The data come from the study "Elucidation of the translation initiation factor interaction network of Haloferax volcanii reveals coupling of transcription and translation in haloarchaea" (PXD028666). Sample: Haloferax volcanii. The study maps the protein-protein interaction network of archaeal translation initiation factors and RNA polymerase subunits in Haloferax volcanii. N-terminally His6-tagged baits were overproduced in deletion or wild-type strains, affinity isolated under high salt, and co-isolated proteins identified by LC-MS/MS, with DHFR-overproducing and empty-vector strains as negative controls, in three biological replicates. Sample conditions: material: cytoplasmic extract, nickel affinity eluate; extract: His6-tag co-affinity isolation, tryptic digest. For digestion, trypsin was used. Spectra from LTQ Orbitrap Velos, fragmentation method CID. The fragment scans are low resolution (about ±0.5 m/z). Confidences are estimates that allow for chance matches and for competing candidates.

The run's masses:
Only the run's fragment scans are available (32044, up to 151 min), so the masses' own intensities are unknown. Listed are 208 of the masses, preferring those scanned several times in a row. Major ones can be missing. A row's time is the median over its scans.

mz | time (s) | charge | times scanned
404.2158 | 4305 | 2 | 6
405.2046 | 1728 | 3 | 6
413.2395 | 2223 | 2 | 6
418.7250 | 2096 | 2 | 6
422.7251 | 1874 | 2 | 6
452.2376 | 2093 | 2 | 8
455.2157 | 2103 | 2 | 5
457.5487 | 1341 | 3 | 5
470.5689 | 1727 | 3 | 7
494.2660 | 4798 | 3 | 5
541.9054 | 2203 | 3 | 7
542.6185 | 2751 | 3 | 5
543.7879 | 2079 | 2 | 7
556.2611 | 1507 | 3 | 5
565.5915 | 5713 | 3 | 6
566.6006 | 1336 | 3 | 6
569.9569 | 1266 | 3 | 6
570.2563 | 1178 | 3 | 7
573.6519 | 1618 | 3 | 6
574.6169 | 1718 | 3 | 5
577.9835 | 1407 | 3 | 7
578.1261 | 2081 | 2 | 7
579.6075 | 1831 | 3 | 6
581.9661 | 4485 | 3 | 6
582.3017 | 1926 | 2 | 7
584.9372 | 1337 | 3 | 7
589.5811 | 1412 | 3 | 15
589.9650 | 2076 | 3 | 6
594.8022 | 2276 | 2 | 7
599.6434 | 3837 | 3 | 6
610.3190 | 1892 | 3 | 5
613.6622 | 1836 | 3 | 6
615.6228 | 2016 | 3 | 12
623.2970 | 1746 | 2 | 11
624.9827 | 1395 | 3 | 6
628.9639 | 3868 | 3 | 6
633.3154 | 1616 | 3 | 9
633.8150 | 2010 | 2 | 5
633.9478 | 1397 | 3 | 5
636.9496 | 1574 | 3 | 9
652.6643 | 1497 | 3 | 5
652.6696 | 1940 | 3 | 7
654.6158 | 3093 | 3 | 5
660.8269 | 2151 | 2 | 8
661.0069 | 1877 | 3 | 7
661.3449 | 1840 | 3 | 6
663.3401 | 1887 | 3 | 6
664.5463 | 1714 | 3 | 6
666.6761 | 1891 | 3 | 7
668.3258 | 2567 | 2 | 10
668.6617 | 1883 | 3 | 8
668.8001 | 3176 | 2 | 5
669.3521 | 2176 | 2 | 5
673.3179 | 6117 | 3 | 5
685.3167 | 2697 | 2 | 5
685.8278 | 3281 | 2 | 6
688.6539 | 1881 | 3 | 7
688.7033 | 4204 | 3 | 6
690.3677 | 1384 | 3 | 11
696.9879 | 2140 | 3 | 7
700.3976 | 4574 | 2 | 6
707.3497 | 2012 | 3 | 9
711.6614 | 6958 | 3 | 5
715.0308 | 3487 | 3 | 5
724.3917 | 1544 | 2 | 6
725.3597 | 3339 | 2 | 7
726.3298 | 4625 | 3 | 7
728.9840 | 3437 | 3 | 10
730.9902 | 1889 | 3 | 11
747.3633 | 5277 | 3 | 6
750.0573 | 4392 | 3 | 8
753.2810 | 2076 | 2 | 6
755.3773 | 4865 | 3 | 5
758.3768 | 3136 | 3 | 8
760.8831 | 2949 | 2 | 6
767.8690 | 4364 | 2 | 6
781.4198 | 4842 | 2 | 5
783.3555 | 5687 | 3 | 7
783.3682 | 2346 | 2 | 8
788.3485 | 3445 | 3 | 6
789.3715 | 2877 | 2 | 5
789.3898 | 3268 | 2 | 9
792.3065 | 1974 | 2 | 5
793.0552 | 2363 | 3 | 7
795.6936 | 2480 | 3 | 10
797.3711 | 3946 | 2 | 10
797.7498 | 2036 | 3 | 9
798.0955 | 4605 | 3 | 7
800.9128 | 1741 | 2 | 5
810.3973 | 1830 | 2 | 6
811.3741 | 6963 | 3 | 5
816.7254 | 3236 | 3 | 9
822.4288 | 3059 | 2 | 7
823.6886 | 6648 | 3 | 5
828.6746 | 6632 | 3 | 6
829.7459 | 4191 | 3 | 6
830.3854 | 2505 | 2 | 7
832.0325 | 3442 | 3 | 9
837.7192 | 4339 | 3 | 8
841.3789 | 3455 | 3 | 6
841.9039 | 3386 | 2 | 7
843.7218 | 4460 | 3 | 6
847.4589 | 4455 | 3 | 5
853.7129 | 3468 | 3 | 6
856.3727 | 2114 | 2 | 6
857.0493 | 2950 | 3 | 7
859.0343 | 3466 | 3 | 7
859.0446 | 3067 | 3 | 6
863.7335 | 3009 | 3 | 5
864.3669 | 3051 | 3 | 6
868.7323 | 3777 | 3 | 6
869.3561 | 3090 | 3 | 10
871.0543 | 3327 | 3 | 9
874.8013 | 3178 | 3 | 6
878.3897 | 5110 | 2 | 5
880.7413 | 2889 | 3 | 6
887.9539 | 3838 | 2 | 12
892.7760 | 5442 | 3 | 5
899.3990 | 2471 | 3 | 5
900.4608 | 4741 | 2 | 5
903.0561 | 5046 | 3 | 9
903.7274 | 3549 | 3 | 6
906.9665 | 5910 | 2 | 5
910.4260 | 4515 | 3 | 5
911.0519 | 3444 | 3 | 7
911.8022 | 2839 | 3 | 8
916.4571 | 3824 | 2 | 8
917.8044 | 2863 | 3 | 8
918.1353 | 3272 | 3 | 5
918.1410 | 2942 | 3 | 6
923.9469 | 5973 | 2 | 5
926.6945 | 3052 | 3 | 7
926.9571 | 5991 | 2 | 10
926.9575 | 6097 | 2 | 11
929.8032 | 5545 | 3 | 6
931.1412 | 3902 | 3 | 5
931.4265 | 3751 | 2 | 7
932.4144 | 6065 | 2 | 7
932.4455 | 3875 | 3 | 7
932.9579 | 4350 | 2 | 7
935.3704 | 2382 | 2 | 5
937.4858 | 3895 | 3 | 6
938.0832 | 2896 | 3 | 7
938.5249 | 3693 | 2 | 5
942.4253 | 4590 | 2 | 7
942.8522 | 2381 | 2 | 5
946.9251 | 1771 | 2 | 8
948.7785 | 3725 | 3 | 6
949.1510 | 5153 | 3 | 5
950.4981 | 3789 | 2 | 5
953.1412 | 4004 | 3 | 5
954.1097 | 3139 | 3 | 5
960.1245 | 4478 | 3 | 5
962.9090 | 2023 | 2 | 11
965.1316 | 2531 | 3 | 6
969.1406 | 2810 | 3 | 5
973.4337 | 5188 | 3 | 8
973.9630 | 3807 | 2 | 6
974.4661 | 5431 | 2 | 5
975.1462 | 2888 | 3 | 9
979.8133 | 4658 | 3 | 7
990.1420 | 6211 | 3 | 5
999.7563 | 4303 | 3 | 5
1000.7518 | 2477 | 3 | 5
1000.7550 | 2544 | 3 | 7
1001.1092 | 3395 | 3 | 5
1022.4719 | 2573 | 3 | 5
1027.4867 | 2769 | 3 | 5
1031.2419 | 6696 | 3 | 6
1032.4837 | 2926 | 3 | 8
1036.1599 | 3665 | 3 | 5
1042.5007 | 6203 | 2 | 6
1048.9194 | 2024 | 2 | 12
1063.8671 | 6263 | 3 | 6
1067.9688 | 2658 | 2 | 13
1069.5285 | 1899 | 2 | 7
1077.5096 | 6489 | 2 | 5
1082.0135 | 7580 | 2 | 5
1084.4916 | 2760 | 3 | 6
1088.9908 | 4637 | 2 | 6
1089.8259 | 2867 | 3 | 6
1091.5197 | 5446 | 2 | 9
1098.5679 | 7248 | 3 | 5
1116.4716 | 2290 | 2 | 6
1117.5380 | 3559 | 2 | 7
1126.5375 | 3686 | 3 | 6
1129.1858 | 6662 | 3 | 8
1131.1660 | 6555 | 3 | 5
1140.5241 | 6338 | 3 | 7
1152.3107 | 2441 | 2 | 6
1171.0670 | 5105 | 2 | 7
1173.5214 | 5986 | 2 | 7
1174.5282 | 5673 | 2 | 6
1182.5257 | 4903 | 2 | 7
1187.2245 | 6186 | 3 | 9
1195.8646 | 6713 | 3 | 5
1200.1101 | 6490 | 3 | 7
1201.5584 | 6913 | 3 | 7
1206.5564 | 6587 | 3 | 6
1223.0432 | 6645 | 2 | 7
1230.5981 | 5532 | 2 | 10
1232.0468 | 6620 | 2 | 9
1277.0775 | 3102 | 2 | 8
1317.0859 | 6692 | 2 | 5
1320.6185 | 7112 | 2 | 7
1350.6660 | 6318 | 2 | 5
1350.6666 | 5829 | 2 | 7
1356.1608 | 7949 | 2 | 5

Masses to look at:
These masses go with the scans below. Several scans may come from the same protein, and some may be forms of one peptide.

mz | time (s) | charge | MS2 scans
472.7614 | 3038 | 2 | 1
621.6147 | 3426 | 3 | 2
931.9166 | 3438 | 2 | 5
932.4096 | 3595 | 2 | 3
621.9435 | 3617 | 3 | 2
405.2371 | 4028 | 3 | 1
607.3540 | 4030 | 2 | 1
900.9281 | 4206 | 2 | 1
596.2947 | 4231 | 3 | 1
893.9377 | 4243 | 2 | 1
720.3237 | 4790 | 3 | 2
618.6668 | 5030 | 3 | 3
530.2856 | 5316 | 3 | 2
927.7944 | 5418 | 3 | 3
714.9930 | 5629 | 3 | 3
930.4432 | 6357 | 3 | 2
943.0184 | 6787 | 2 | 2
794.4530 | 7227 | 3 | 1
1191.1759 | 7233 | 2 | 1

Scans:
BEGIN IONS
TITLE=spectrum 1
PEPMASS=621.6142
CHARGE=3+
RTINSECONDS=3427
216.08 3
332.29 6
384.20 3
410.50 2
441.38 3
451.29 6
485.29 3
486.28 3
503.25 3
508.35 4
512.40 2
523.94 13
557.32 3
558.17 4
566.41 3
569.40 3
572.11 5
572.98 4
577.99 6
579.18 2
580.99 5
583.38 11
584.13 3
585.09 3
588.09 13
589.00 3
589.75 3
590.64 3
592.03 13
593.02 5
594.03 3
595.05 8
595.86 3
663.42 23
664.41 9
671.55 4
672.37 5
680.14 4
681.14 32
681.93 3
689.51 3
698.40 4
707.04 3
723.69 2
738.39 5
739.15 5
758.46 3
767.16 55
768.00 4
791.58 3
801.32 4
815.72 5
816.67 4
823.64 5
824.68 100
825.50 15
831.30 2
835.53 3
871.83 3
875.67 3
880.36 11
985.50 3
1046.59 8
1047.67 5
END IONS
Assignments:
* 216.08 = b2
* 451.29 = y3
* 503.25 = b5
* 523.94 = y9++
* 566.41 = y4
* 588.09 = y10++
* 592.03 = b11-H2O++
* 663.42 = y5
* 664.41 = y5 13C
* 681.14 = y11++
* 707.04 = b13++
* 738.39 = y12++
* 767.16 = y13++
* 824.68 = y14++
* 835.53 = y7
* 1046.59 = y9
* 1047.67 = y9 13C
Proposed sequence: NTDGDWKPNGDPDYLR (very high)

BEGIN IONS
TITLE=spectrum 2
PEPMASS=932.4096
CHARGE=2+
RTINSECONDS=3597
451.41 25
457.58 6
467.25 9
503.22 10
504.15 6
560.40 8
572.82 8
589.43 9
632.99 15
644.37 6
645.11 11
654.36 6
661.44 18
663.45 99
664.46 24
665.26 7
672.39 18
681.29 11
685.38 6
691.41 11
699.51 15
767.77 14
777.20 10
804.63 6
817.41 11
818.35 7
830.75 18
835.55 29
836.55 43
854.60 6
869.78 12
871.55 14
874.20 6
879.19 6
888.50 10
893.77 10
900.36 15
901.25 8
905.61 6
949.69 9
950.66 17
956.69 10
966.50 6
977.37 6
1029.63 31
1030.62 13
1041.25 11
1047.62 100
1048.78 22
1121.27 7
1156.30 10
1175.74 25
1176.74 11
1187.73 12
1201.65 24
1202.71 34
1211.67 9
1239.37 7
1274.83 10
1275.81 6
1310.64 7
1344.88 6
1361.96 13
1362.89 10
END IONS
Relative to scan 1, this peptide measures about 0.98 Da heavier. The peaks in common include scan 1's b5, y3, y5 and y7.
Assignments:
* 451.41 = y3
* 503.22 = b5
* 661.44 = a6
* 663.45 = y5
* 664.46 = y5 13C
* 672.39 = b6-NH3
* 767.77 = y13++
* 817.41 = b7
* 818.35 = b7 13C
* 835.55 = y7
* 836.55 = b15-H2O++
* 950.66 = y8
* 1029.63 = b9
* 1047.62 = y9
* 1048.78 = y9 13C
* 1175.74 = y10
* 1176.74 = y10 13C
* 1201.65 = b11
* 1344.88 = y11-NH3
Proposed sequence: NTDGDWKPN(deam)GDPDYLR (very high)

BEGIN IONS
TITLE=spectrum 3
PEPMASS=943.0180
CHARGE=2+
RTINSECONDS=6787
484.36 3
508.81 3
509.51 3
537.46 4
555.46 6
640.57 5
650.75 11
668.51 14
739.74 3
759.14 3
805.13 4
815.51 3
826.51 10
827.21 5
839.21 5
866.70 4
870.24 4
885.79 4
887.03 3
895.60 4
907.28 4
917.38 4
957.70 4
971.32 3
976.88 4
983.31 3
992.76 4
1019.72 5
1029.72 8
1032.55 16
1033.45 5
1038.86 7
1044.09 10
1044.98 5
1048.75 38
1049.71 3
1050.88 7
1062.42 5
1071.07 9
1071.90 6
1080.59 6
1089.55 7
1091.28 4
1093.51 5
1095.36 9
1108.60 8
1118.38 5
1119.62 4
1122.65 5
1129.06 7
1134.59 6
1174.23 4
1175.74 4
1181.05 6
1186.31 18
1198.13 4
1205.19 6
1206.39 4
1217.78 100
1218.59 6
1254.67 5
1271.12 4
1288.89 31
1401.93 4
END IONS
Assignments:
* 484.36 = b5
* 640.57 = a7
* 668.51 = b7
* 957.70 = y9
* 1122.65 = b11-H2O
* 1217.78 = y11
* 1218.59 = y11 13C
* 1288.89 = y12
* 1401.93 = y13
Proposed sequence: LIGEALAPYPDDLVVATK (low)

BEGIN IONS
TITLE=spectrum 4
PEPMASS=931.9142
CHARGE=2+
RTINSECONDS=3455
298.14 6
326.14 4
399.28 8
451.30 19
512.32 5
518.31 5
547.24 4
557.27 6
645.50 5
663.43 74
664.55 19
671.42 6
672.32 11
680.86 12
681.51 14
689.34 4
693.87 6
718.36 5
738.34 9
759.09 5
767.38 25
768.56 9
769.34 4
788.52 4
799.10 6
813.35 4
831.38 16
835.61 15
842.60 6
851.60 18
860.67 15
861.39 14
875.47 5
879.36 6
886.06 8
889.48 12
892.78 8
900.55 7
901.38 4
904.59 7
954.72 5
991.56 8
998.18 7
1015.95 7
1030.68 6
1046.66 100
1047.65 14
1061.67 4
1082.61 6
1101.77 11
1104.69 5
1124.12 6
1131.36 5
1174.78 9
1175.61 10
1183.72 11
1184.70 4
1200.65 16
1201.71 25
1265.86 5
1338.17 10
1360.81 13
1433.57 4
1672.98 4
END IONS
The same neutral mass as scan 1, at another charge and at about the same time. Shared peaks include scan 1's y3, y5, y7, y9, y11++ and y12++.
Assignments:
* 451.30 = y3
* 645.50 = y5-H2O
* 663.43 = y5
* 664.55 = y5 13C
* 671.42 = b6-H2O
* 672.32 = b6-NH3
* 680.86 = y11++
* 689.34 = b6
* 738.34 = y12++
* 835.61 = y7
* 1046.66 = y9
* 1047.65 = y9 13C
* 1174.78 = y10
* 1183.72 = b11-NH3
* 1184.70 = b11-NH3 13C
* 1200.65 = b11
* 1360.81 = y11
Proposed sequence: NTDGDWKPNGDPDYLR (very high)

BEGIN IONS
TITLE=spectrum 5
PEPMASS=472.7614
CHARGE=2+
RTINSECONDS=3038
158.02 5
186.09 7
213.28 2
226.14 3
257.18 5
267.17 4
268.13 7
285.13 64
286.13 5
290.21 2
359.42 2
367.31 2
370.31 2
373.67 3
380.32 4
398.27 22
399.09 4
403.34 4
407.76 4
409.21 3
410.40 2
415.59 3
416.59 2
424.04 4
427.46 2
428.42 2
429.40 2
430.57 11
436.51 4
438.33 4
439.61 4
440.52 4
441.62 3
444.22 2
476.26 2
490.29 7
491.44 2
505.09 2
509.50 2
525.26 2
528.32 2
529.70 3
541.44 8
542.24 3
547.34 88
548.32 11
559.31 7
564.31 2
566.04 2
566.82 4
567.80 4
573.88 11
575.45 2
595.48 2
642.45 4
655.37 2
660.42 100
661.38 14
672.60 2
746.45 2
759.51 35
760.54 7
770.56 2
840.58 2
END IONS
Assignments:
* 186.09 = b2
* 257.18 = a3
* 267.17 = b3-H2O
* 268.13 = b3-NH3
* 285.13 = b3
* 290.21 = y2
* 370.31 = a4
* 398.27 = b4
* 399.09 = b4 13C
* 403.34 = y3
* 438.33 = b5-NH3
* 490.29 = y4
* 491.44 = y4 13C
* 525.26 = b6-NH3
* 547.34 = y5
* 548.32 = y5 13C
* 642.45 = y6-H2O
* 655.37 = b7
* 660.42 = y6
* 661.38 = y6 13C
* 759.51 = y7
* 760.54 = y7 13C
* 770.56 = b8
Proposed sequence: NAVLGSLDR (very high)

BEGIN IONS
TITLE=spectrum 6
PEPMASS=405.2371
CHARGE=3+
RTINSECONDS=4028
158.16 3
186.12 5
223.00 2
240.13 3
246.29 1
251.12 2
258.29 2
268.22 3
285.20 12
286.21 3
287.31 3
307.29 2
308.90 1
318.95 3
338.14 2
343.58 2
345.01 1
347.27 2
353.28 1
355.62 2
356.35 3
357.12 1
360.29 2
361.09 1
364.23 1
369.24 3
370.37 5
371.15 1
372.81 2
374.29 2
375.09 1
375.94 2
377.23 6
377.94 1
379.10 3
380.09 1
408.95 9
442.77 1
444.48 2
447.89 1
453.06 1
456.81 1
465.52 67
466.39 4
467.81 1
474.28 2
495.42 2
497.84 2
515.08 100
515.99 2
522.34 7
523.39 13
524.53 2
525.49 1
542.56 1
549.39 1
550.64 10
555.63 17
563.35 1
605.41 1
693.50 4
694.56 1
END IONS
Assignments:
* 186.12 = b2
* 268.22 = b3-NH3
* 285.20 = b3
* 408.95 = y7++
* 465.52 = y8++
* 515.08 = y9++
* 550.64 = y10++
Proposed sequence: NAVLGSLDRLR (very high)

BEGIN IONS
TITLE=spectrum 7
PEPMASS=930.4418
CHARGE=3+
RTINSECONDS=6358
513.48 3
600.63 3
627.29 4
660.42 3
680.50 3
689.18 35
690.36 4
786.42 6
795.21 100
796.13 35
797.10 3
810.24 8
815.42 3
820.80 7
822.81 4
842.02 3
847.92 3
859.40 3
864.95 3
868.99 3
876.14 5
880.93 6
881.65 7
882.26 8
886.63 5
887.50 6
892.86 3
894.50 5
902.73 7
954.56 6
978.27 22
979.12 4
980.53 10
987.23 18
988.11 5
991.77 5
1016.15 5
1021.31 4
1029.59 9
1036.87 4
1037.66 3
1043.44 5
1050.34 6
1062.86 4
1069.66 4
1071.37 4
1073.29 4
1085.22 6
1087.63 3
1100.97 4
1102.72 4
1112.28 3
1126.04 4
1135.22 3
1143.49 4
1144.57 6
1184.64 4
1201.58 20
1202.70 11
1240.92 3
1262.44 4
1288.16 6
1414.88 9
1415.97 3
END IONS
Assignments:
* 660.42 = y6
* 689.18 = y12++
* 795.21 = y14++
* 880.93 = y16++
* 980.53 = b17++
* 1029.59 = b9
* 1201.58 = b11 or y21++
Proposed sequence: N(deam)TDGDWKPNGDPDYLRNAVLGSLDR (very low); alternatively NTDGDWKPN(deam)GDPDYLRNAVLGSLDR (very low)

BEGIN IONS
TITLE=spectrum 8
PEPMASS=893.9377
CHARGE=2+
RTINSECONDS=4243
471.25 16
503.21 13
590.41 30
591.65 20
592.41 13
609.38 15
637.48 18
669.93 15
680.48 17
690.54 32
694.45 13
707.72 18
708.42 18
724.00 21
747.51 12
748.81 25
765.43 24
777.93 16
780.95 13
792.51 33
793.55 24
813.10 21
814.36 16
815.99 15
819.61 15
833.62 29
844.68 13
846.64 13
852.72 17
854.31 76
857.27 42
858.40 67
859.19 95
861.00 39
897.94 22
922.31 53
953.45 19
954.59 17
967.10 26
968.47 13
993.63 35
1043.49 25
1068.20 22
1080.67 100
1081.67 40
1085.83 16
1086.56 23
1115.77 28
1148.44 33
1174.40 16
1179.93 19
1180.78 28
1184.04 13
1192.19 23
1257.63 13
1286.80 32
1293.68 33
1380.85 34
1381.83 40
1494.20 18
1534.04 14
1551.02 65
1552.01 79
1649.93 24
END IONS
Assignments:
* 590.41 = b6-H2O or y10++
* 637.48 = y5
* 690.54 = b7-NH3
* 707.72 = b7
* 747.51 = y6-H2O or y13++
* 765.43 = y6
* 993.63 = y8
* 1080.67 = y9
* 1081.67 = y9 13C
* 1179.93 = y10
* 1293.68 = y11
* 1380.85 = y12
* 1551.02 = y14
* 1649.93 = y15
Proposed sequence: HVGLSNVSVEQFDEAR (very high)

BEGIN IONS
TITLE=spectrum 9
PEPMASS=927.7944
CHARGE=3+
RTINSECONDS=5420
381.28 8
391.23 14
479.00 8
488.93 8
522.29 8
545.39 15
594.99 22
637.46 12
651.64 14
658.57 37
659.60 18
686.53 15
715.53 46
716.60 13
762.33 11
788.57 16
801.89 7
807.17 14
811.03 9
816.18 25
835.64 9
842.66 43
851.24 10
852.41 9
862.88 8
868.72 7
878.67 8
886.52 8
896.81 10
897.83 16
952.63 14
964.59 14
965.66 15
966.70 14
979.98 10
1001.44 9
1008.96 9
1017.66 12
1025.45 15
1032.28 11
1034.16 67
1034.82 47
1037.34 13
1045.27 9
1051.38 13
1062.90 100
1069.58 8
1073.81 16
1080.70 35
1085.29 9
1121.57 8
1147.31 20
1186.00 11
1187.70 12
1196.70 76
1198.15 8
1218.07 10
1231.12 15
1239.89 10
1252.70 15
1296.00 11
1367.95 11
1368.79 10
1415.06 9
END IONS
Assignments:
* 594.99 = b11++
* 651.64 = b12++ or a6
* 658.57 = y6
* 659.60 = y6 13C
* 715.53 = y7
* 716.60 = y7 13C
* 788.57 = y15-H2O++
* 807.17 = b15-H2O++
* 816.18 = b15++
* 842.66 = b16-H2O++
* 878.67 = y8
* 952.63 = b18++
* 965.66 = y9
* 1034.16 = b19++
* 1062.90 = b20++
* 1073.81 = b10
* 1080.70 = y10
* 1239.89 = b24++
* 1252.70 = y12
* 1415.06 = b13
Proposed sequence: VLHESLTHGVDLIDTADSYGPAVSER (very high)

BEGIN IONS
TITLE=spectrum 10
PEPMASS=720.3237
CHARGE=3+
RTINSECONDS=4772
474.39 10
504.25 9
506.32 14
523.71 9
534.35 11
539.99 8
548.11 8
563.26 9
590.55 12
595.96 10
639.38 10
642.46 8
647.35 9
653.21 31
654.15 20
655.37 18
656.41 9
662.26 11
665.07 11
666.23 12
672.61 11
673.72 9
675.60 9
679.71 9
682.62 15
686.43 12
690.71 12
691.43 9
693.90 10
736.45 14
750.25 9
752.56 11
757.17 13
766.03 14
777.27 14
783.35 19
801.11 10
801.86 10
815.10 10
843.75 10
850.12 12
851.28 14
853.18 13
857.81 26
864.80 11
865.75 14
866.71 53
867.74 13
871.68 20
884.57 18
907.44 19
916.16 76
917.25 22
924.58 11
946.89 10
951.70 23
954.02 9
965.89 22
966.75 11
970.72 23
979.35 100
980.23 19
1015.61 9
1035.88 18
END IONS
Assignments:
* 474.39 = y4
* 590.55 = b11++
* 653.21 = b17+++
* 736.45 = y6
* 843.75 = b15++
* 866.71 = y15++
* 916.16 = y16++
* 951.70 = b9
* 965.89 = y17++
* 979.35 = b17++
* 1035.88 = b18++
Proposed sequence: DNVVASHIDLDDEDM(ox)DRLA (very high)

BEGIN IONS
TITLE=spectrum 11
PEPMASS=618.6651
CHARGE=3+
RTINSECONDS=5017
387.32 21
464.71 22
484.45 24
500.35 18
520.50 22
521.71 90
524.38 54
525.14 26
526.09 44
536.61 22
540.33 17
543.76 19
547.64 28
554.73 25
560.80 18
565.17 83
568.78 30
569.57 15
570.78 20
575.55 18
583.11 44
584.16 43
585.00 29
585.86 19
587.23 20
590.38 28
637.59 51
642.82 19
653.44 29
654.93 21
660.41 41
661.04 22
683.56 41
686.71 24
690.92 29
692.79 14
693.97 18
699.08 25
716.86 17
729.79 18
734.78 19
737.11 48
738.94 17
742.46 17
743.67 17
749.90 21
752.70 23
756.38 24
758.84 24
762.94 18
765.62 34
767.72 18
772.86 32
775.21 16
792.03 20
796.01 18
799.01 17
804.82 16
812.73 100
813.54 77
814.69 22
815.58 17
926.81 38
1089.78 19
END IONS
Assignments:
* 387.32 = y3
* 484.45 = b4
* 521.71 = y8++
* 524.38 = y4
* 637.59 = y5
* 734.78 = b12++ or y12-H2O++
* 743.67 = y12++
* 765.62 = y6
* 812.73 = b13++
* 926.81 = b8
* 1089.78 = b9
Proposed sequence: LRVDTIDLYQLHRPD (very high)

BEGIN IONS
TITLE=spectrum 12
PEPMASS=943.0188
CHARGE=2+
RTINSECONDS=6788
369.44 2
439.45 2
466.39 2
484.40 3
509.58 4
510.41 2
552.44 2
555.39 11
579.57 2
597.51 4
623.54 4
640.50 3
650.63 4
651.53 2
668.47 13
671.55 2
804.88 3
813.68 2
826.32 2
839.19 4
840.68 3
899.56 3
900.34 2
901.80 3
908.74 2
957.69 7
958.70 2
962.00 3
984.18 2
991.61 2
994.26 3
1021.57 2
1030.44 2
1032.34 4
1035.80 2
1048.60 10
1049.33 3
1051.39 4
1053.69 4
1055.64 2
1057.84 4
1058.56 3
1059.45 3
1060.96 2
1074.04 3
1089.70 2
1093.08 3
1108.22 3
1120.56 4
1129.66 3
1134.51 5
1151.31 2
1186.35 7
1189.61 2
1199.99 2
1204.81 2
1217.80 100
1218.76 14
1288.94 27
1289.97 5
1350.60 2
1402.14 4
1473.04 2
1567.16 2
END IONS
Assignments:
* 466.39 = b5-H2O
* 484.40 = b5
* 579.57 = b6-H2O
* 597.51 = b6
* 640.50 = a7
* 650.63 = b7-H2O
* 651.53 = b7-H2O 13C
* 668.47 = b7
* 957.69 = y9
* 958.70 = y9 13C
* 1217.80 = y11
* 1218.76 = y11 13C
* 1288.94 = y12
* 1289.97 = y12 13C
* 1473.04 = y14
* 1567.16 = b15
Proposed sequence: LIGEALAPYPDDLVVATK (high)

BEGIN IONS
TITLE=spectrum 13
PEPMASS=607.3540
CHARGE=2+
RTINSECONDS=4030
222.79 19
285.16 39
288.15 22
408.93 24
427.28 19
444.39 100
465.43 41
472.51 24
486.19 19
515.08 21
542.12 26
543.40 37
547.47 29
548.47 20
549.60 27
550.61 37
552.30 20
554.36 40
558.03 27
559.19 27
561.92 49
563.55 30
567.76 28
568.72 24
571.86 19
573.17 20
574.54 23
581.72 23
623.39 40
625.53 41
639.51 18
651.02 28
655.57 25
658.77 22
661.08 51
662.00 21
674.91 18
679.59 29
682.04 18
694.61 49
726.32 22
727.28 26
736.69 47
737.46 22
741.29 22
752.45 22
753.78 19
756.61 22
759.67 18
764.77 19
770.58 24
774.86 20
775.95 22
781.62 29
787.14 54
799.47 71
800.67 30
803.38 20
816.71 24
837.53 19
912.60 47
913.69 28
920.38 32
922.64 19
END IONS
The same neutral mass as scan 6, at another charge and at about the same time. Recurring here: scan 6's b3, y7++, y8++, y9++ and y10++.
Assignments:
* 285.16 = b3
* 288.15 = y2
* 408.93 = y7++
* 427.28 = y3-NH3 or a5
* 444.39 = y3
* 465.43 = y8++
* 515.08 = y9++
* 550.61 = y10++
* 752.45 = b8-H2O
* 770.58 = b8
Proposed sequence: NAVLGSLDRLR (very high)

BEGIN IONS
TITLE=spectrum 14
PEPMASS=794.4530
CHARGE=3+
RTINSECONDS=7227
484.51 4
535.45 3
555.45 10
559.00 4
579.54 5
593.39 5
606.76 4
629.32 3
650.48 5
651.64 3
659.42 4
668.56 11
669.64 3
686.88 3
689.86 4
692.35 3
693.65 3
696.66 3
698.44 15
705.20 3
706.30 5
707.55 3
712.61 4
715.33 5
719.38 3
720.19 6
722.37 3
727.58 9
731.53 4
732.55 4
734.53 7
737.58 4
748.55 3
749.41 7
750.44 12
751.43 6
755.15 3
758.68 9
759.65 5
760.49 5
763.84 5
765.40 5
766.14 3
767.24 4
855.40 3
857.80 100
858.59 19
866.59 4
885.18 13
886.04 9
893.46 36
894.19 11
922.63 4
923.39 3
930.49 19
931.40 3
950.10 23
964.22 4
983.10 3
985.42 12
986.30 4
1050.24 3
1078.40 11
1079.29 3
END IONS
Assignments:
* 668.56 = b7
* 669.64 = b7 13C
* 727.58 = y14++
* 765.40 = b8
* 857.80 = y16++
* 893.46 = y17++
* 985.42 = y19++
* 1078.40 = y21++
Proposed sequence: LIGEALAPYPDDLVVATKGGLLR (high)

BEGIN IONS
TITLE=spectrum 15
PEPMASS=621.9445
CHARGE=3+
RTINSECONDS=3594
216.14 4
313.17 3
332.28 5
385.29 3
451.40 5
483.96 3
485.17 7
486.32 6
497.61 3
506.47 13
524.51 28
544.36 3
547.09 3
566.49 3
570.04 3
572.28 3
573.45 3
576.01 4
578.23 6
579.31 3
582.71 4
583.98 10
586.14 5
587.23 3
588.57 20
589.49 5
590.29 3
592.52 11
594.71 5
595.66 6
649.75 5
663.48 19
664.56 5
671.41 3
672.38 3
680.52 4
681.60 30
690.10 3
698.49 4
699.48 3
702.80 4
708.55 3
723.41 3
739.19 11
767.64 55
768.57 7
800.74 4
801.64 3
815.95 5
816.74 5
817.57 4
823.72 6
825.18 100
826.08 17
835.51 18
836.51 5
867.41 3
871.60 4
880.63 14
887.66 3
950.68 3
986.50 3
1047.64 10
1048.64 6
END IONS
The same neutral mass as scan 2, in a different charge state and at about the same time. The peaks in common include scan 2's y3, y5, y7, y9 and y13++.
Assignments:
* 216.14 = b2
* 451.40 = y3
* 524.51 = y9++
* 566.49 = y4
* 588.57 = y10++
* 592.52 = b11-H2O++
* 663.48 = y5
* 664.56 = y5 13C
* 681.60 = y11++
* 739.19 = y12++
* 767.64 = y13++
* 825.18 = y14++
* 835.51 = y7
* 836.51 = y7 13C
* 1047.64 = y9
* 1048.64 = y9 13C
Proposed sequence: NTDGDWKPN(deam)GDPDYLR (high)

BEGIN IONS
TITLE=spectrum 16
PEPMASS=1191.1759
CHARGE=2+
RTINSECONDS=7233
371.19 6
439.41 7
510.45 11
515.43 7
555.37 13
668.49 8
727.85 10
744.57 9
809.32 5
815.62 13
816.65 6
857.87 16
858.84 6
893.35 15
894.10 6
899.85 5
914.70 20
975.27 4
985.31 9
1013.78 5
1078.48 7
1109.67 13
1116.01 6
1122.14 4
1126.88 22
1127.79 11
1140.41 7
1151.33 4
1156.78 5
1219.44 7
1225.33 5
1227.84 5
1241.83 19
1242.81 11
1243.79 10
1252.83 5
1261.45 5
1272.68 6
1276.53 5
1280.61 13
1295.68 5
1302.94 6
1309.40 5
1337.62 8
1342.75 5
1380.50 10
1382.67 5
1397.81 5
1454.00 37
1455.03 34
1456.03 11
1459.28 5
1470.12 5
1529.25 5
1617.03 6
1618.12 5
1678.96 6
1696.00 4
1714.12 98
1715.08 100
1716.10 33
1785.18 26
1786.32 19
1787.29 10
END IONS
Same neutral mass as scan 14, at another charge and at about the same time. The peaks in common include that scan's b7, y14++, y16++, y17++ and y19++.
Assignments:
* 515.43 = y5
* 668.49 = b7
* 727.85 = y14++
* 744.57 = y7
* 809.32 = y15++
* 815.62 = y8
* 816.65 = y8 13C
* 857.87 = y16++
* 893.35 = y17++
* 914.70 = y9
* 985.31 = y19++
* 1013.78 = y10
* 1126.88 = y11
* 1127.79 = y11 13C
* 1227.84 = a12
* 1241.83 = y12
* 1242.81 = y12 13C
* 1454.00 = y14
* 1455.03 = y14 13C
* 1617.03 = y15
* 1618.12 = y15 13C
* 1696.00 = y16-H2O
* 1714.12 = y16
* 1715.08 = y16 13C
* 1785.18 = y17
* 1786.32 = y17 13C
Proposed sequence: LIGEALAPYPDDLVVATKGGLLR (very high)

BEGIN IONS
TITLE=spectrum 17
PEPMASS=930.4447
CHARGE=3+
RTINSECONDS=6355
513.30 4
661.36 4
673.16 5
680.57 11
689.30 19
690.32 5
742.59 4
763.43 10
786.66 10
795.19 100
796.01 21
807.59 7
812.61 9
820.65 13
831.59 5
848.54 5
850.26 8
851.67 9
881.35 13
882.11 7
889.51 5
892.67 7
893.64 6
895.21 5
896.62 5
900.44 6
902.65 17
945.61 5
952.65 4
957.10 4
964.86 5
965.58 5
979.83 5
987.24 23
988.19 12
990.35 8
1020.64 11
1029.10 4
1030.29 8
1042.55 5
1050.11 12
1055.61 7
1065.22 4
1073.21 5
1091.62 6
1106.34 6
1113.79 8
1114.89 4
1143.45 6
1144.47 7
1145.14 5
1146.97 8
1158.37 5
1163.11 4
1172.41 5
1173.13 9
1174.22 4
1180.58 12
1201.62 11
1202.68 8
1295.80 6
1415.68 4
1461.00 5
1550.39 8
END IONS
Assignments: -
Proposed sequence: no reliable match

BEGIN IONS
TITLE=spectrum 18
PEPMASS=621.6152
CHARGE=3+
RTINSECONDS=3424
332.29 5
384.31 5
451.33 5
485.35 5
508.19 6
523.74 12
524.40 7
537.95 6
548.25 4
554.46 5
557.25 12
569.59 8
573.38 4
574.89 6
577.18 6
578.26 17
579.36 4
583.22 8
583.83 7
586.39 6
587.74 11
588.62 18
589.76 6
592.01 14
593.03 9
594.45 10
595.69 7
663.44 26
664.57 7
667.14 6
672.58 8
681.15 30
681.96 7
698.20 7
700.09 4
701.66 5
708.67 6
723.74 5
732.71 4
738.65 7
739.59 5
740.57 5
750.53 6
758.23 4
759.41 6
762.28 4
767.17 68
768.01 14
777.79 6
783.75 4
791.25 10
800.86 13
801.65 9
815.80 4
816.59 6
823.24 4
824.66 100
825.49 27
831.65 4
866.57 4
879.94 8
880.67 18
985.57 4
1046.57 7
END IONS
Same precursor as scan 1 and at about the same time. Recurring here: scan 1's y3, y5, y9, y9++, y10++, y11++, y13++ and y14++.
Assignments:
* 451.33 = y3
* 523.74 = y9++
* 548.25 = y4-H2O
* 587.74 = y10++
* 592.01 = b11-H2O++
* 663.44 = y5
* 664.57 = y5 13C
* 681.15 = y11++
* 767.17 = y13++
* 824.66 = y14++
* 1046.57 = y9
Proposed sequence: NTDGDWKPNGDPDYLR (very high)

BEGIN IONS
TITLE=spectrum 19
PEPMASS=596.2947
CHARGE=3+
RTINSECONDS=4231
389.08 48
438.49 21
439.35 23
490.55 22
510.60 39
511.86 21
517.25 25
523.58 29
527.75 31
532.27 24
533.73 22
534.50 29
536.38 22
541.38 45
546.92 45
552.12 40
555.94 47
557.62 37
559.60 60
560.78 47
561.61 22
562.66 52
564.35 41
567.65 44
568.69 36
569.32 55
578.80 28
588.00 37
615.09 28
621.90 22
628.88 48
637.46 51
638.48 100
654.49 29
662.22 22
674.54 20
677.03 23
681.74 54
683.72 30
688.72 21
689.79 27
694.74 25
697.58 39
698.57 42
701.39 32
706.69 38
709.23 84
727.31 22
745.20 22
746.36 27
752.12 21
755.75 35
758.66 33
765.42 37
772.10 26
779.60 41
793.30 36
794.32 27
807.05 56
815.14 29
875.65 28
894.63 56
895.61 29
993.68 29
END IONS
The same neutral mass as scan 8, in a different charge state and at about the same time. Recurring here: scan 8's y5, y6 and y8.
Assignments:
* 438.49 = b9-H2O++
* 511.86 = b10++
* 637.46 = y5
* 765.42 = y6
* 807.05 = b15++
* 894.63 = y7
* 895.61 = y7 13C
* 993.68 = y8
Proposed sequence: HVGLSNVSVEQFDEAR (high)

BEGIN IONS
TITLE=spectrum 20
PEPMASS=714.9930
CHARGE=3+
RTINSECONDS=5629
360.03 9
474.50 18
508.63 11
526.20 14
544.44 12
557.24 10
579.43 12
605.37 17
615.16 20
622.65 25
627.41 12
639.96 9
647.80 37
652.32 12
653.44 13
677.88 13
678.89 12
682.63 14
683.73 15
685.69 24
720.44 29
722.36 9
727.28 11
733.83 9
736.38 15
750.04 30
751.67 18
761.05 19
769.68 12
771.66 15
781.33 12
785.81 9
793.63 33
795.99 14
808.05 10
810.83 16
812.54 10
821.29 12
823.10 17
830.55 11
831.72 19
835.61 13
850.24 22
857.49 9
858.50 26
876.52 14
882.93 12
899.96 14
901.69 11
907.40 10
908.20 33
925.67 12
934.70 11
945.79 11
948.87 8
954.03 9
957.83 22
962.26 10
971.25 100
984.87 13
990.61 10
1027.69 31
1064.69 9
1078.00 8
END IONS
Compared with scan 10, the neutral mass is about 15.99 Da lighter. The peaks in common include scan 10's y4. Moved by the same mass, divided by the ion's charge: that scan's b15++ to 835.61, b17++ to 971.25, b18++ to 1027.69, y6 to 720.44, y15++ to 858.50.
Assignments:
* 474.50 = y4
* 605.37 = y5
* 647.80 = b12++ or b17+++
* 720.44 = y6
* 823.10 = y14++
* 835.61 = b15++
* 858.50 = y15++
* 908.20 = y16++
* 957.83 = y17++
* 971.25 = b17++
* 1027.69 = b18++
* 1064.69 = b10
Proposed sequence: DNVVASHIDLDDEDMDRLA (very high)

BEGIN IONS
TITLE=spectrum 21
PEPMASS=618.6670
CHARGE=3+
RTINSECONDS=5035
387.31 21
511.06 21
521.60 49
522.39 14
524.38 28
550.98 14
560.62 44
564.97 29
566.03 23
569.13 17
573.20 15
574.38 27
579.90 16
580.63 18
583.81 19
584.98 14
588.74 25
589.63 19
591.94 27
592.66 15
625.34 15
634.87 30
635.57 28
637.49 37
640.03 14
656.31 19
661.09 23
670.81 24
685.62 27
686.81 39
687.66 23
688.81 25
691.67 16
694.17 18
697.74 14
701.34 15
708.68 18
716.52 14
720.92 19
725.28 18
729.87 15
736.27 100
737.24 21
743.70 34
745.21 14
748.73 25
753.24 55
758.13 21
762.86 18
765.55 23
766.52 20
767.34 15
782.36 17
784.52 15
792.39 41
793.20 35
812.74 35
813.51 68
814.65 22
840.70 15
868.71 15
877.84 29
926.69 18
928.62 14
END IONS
The same precursor as scan 11 and at about the same time. Recurring here: scan 11's b8, b13++, y3, y4, y5, y6, y8++ and y12++.
Assignments:
* 387.31 = y3
* 521.60 = y8++
* 524.38 = y4
* 635.57 = y10++
* 637.49 = y5
* 743.70 = y12++
* 765.55 = y6
* 812.74 = b13++
* 813.51 = b7
* 814.65 = b7 13C
* 926.69 = b8
* 928.62 = y7
Proposed sequence: LRVDTIDLYQLHRPD (very high)

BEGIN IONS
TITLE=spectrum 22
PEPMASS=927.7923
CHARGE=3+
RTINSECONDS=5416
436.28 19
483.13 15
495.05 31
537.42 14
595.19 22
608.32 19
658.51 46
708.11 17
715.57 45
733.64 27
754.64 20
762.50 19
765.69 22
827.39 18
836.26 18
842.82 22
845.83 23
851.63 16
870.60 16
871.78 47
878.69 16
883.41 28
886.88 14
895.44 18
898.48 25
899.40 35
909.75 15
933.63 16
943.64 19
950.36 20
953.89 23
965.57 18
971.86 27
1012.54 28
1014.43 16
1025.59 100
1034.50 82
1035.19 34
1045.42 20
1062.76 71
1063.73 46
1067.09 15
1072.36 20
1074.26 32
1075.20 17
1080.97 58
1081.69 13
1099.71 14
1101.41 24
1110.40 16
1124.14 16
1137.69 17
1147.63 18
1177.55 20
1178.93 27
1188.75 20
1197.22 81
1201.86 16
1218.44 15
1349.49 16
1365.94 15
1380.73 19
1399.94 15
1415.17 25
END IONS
The same precursor as scan 9 and at about the same time. The peaks in common include scan 9's b13, b19++, b20++, y6, y7, y8, y9 and y10.
Assignments:
* 595.19 = b11++
* 658.51 = y6
* 708.11 = b13++
* 715.57 = y7
* 765.69 = b14++
* 842.82 = b16-H2O++
* 878.69 = y8
* 965.57 = y9
* 1034.50 = b19++
* 1062.76 = b20++
* 1080.97 = y10
* 1188.75 = b11
* 1415.17 = b13
Proposed sequence: VLHESLTHGVDLIDTADSYGPAVSER (high)

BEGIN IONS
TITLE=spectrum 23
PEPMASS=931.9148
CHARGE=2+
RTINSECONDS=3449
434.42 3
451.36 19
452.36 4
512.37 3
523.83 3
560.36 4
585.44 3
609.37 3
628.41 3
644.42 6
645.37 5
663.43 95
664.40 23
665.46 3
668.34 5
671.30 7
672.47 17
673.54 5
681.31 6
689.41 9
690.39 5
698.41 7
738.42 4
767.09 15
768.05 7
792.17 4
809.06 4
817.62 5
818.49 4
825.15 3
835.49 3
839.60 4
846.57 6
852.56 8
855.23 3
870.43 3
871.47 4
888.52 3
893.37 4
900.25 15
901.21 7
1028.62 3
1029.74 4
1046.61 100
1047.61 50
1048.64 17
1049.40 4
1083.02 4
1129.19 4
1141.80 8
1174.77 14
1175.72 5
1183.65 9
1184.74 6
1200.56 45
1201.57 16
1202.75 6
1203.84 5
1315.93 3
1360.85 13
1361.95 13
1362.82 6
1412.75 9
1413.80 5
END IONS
The same precursor as scan 4 and at about the same time. The peaks in common include that scan's b6, b11, y3, y5, y7, y9, y10 and y11.
Assignments:
* 434.42 = y3-NH3
* 451.36 = y3
* 452.36 = y3 13C
* 523.83 = y9++
* 663.43 = y5
* 664.40 = y5 13C
* 671.30 = b6-H2O
* 689.41 = b6
* 690.39 = b6 13C
* 767.09 = y13++
* 835.49 = y7
* 1046.61 = y9
* 1047.61 = y9 13C
* 1174.77 = y10
* 1175.72 = y10 13C
* 1183.65 = b11-NH3
* 1184.74 = b11-NH3 13C
* 1200.56 = b11
* 1201.57 = b11 13C
* 1360.85 = y11
* 1361.95 = y11 13C
* 1412.75 = b13
* 1413.80 = b13 13C
Proposed sequence: NTDGDWKPNGDPDYLR (very high)

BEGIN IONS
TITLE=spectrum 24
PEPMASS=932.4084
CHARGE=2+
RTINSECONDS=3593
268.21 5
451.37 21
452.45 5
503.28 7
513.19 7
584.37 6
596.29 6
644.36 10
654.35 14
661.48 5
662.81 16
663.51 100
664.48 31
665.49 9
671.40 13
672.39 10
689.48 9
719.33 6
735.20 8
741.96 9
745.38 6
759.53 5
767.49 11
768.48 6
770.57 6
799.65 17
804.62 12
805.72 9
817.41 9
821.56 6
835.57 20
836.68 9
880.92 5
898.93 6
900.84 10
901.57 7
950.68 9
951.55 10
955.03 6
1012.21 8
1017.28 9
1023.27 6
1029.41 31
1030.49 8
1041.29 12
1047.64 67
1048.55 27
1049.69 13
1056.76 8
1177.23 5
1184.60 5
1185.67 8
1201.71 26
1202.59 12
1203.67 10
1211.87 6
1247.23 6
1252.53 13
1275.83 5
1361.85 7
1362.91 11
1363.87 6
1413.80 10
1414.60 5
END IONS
Same precursor as scan 2 and at about the same time. Shared peaks include scan 2's b9, b11, y3, y5, y7, y8, y9 and y13++.
Assignments:
* 451.37 = y3
* 452.45 = y3 13C
* 503.28 = b5
* 661.48 = a6
* 663.51 = y5
* 664.48 = y5 13C
* 671.40 = b6-H2O
* 689.48 = b6
* 767.49 = y13++
* 817.41 = b7
* 835.57 = y7
* 836.68 = y7 13C
* 950.68 = y8
* 1029.41 = b9
* 1030.49 = b9 13C
* 1047.64 = y9
* 1048.55 = y9 13C
* 1184.60 = b11-NH3
* 1201.71 = b11
* 1202.59 = b11 13C
* 1361.85 = y11
* 1413.80 = b13
* 1414.60 = b13 13C
Proposed sequence: NTDGDWKPN(deam)GDPDYLR (very high)

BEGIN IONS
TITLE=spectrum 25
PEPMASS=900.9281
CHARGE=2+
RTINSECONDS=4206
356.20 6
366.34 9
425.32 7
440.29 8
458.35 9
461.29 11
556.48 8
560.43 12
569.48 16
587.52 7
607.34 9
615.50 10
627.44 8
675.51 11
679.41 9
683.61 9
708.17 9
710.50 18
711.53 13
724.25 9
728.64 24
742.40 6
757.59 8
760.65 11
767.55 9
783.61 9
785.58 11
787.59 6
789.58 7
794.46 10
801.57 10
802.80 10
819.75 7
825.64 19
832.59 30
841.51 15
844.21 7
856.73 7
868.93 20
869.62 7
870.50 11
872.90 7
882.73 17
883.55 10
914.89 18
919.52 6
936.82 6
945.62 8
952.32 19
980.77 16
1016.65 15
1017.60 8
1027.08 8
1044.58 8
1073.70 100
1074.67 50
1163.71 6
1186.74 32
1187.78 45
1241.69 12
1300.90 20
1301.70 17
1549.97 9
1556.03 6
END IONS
Assignments:
* 461.29 = y4
* 560.43 = y5
* 587.52 = a6
* 615.50 = b6
* 675.51 = y6
* 708.17 = y13++
* 710.50 = b7-H2O
* 728.64 = b7
* 757.59 = a8
* 767.55 = b8-H2O
* 785.58 = b8
* 869.62 = y8-H2O
* 870.50 = y8-NH3
* 1016.65 = y9
* 1017.60 = y9 13C
* 1073.70 = y10
* 1074.67 = y10 13C
* 1186.74 = y11
* 1241.69 = b12
Proposed sequence: ITGDDIIGEPDDVENAK (very high)

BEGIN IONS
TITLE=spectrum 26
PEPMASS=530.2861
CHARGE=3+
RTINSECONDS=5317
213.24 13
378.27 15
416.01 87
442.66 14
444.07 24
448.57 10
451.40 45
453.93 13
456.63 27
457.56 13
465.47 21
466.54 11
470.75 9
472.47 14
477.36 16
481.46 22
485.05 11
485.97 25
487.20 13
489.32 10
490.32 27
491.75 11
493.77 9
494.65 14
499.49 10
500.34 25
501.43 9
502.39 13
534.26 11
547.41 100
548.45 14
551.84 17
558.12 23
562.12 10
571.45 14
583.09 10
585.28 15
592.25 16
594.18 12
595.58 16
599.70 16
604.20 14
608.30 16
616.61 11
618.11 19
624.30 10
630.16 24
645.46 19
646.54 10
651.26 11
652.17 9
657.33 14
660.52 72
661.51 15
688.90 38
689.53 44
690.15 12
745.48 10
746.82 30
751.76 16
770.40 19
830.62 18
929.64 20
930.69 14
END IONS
Against scan 5, the neutral mass is about 644.33 Da heavier. The peaks in common include scan 5's y4, y5 and y6. Moved by the same mass: that scan's b3 to 929.64 (b8 here).
Assignments:
* 213.24 = b2
* 416.01 = y8++ or b7++
* 465.47 = b8++
* 489.32 = b4
* 490.32 = y4
* 547.41 = y5
* 548.45 = y5 13C
* 594.18 = b11++
* 645.46 = b5
* 646.54 = b5 13C
* 660.52 = y6
* 661.51 = y6 13C
* 688.90 = y12++
* 746.82 = y13++
* 830.62 = y8 or b7
* 929.64 = b8
* 930.69 = b8 13C
Proposed sequence: PDYLRNAVLGSLDR (very high)

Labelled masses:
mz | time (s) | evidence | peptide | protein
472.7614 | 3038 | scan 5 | NAVLGSLDR | Aldo/keto reductase (A0A8T5C2H6)
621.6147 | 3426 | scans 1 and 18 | NTDGDWKPNGDPDYLR | Aldo/keto reductase (A0A8T5C2H6)
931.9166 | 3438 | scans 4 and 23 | NTDGDWKPNGDPDYLR | Aldo/keto reductase (A0A8T5C2H6)
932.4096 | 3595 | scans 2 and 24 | NTDGDWKPN(deam)GDPDYLR | Aldo/keto reductase (A0A8T5C2H6)
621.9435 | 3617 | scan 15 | NTDGDWKPN(deam)GDPDYLR | Aldo/keto reductase (A0A8T5C2H6)
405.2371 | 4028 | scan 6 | NAVLGSLDRLR | Aldo/keto reductase (A0A8T5C2H6)
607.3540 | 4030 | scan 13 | NAVLGSLDRLR | Aldo/keto reductase (A0A8T5C2H6)
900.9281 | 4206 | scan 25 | ITGDDIIGEPDDVENAK | Aldo/keto reductase (A0A8T5C2H6)
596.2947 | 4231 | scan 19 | HVGLSNVSVEQFDEAR | Aldo/keto reductase (A0A8T5C2H6)
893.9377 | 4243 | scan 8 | HVGLSNVSVEQFDEAR | Aldo/keto reductase (A0A8T5C2H6)
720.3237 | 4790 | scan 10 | DNVVASHIDLDDEDM(ox)DRLA | Aldo/keto reductase (A0A8T5C2H6)
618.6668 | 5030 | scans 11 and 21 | LRVDTIDLYQLHRPD | Aldo/keto reductase (A0A8T5C2H6)
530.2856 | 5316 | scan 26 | PDYLRNAVLGSLDR | Aldo/keto reductase (A0A8T5C2H6)
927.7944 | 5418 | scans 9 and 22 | VLHESLTHGVDLIDTADSYGPAVSER | Aldo/keto reductase (A0A8T5C2H6)
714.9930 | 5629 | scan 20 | DNVVASHIDLDDEDMDRLA | Aldo/keto reductase (A0A8T5C2H6)
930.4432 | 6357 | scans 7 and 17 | N(deam)TDGDWKPNGDPDYLRNAVLGSLDR (only a guess) | Aldo/keto reductase (A0A8T5C2H6), if the peptide is right
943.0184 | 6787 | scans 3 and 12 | LIGEALAPYPDDLVVATK | Aldo/keto reductase (A0A8T5C2H6)
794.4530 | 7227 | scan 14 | LIGEALAPYPDDLVVATKGGLLR | Aldo/keto reductase (A0A8T5C2H6)
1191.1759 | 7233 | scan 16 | LIGEALAPYPDDLVVATKGGLLR | Aldo/keto reductase (A0A8T5C2H6)

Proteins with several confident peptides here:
- Scans 1, 2, 4, 5, 6, 8, 9, 10, 11, 12, 13, 14, 15, 16, 18, 19, 20, 21, 22, 23, 24, 25 and 26: 11 peptides of Aldo/keto reductase (JK351_10280, A0A8T5C2H6). These scans cover residues 28-44, 46-134, 157-172 and 263-281 of its 281 residues. Scans 3 and 7 may belong here too.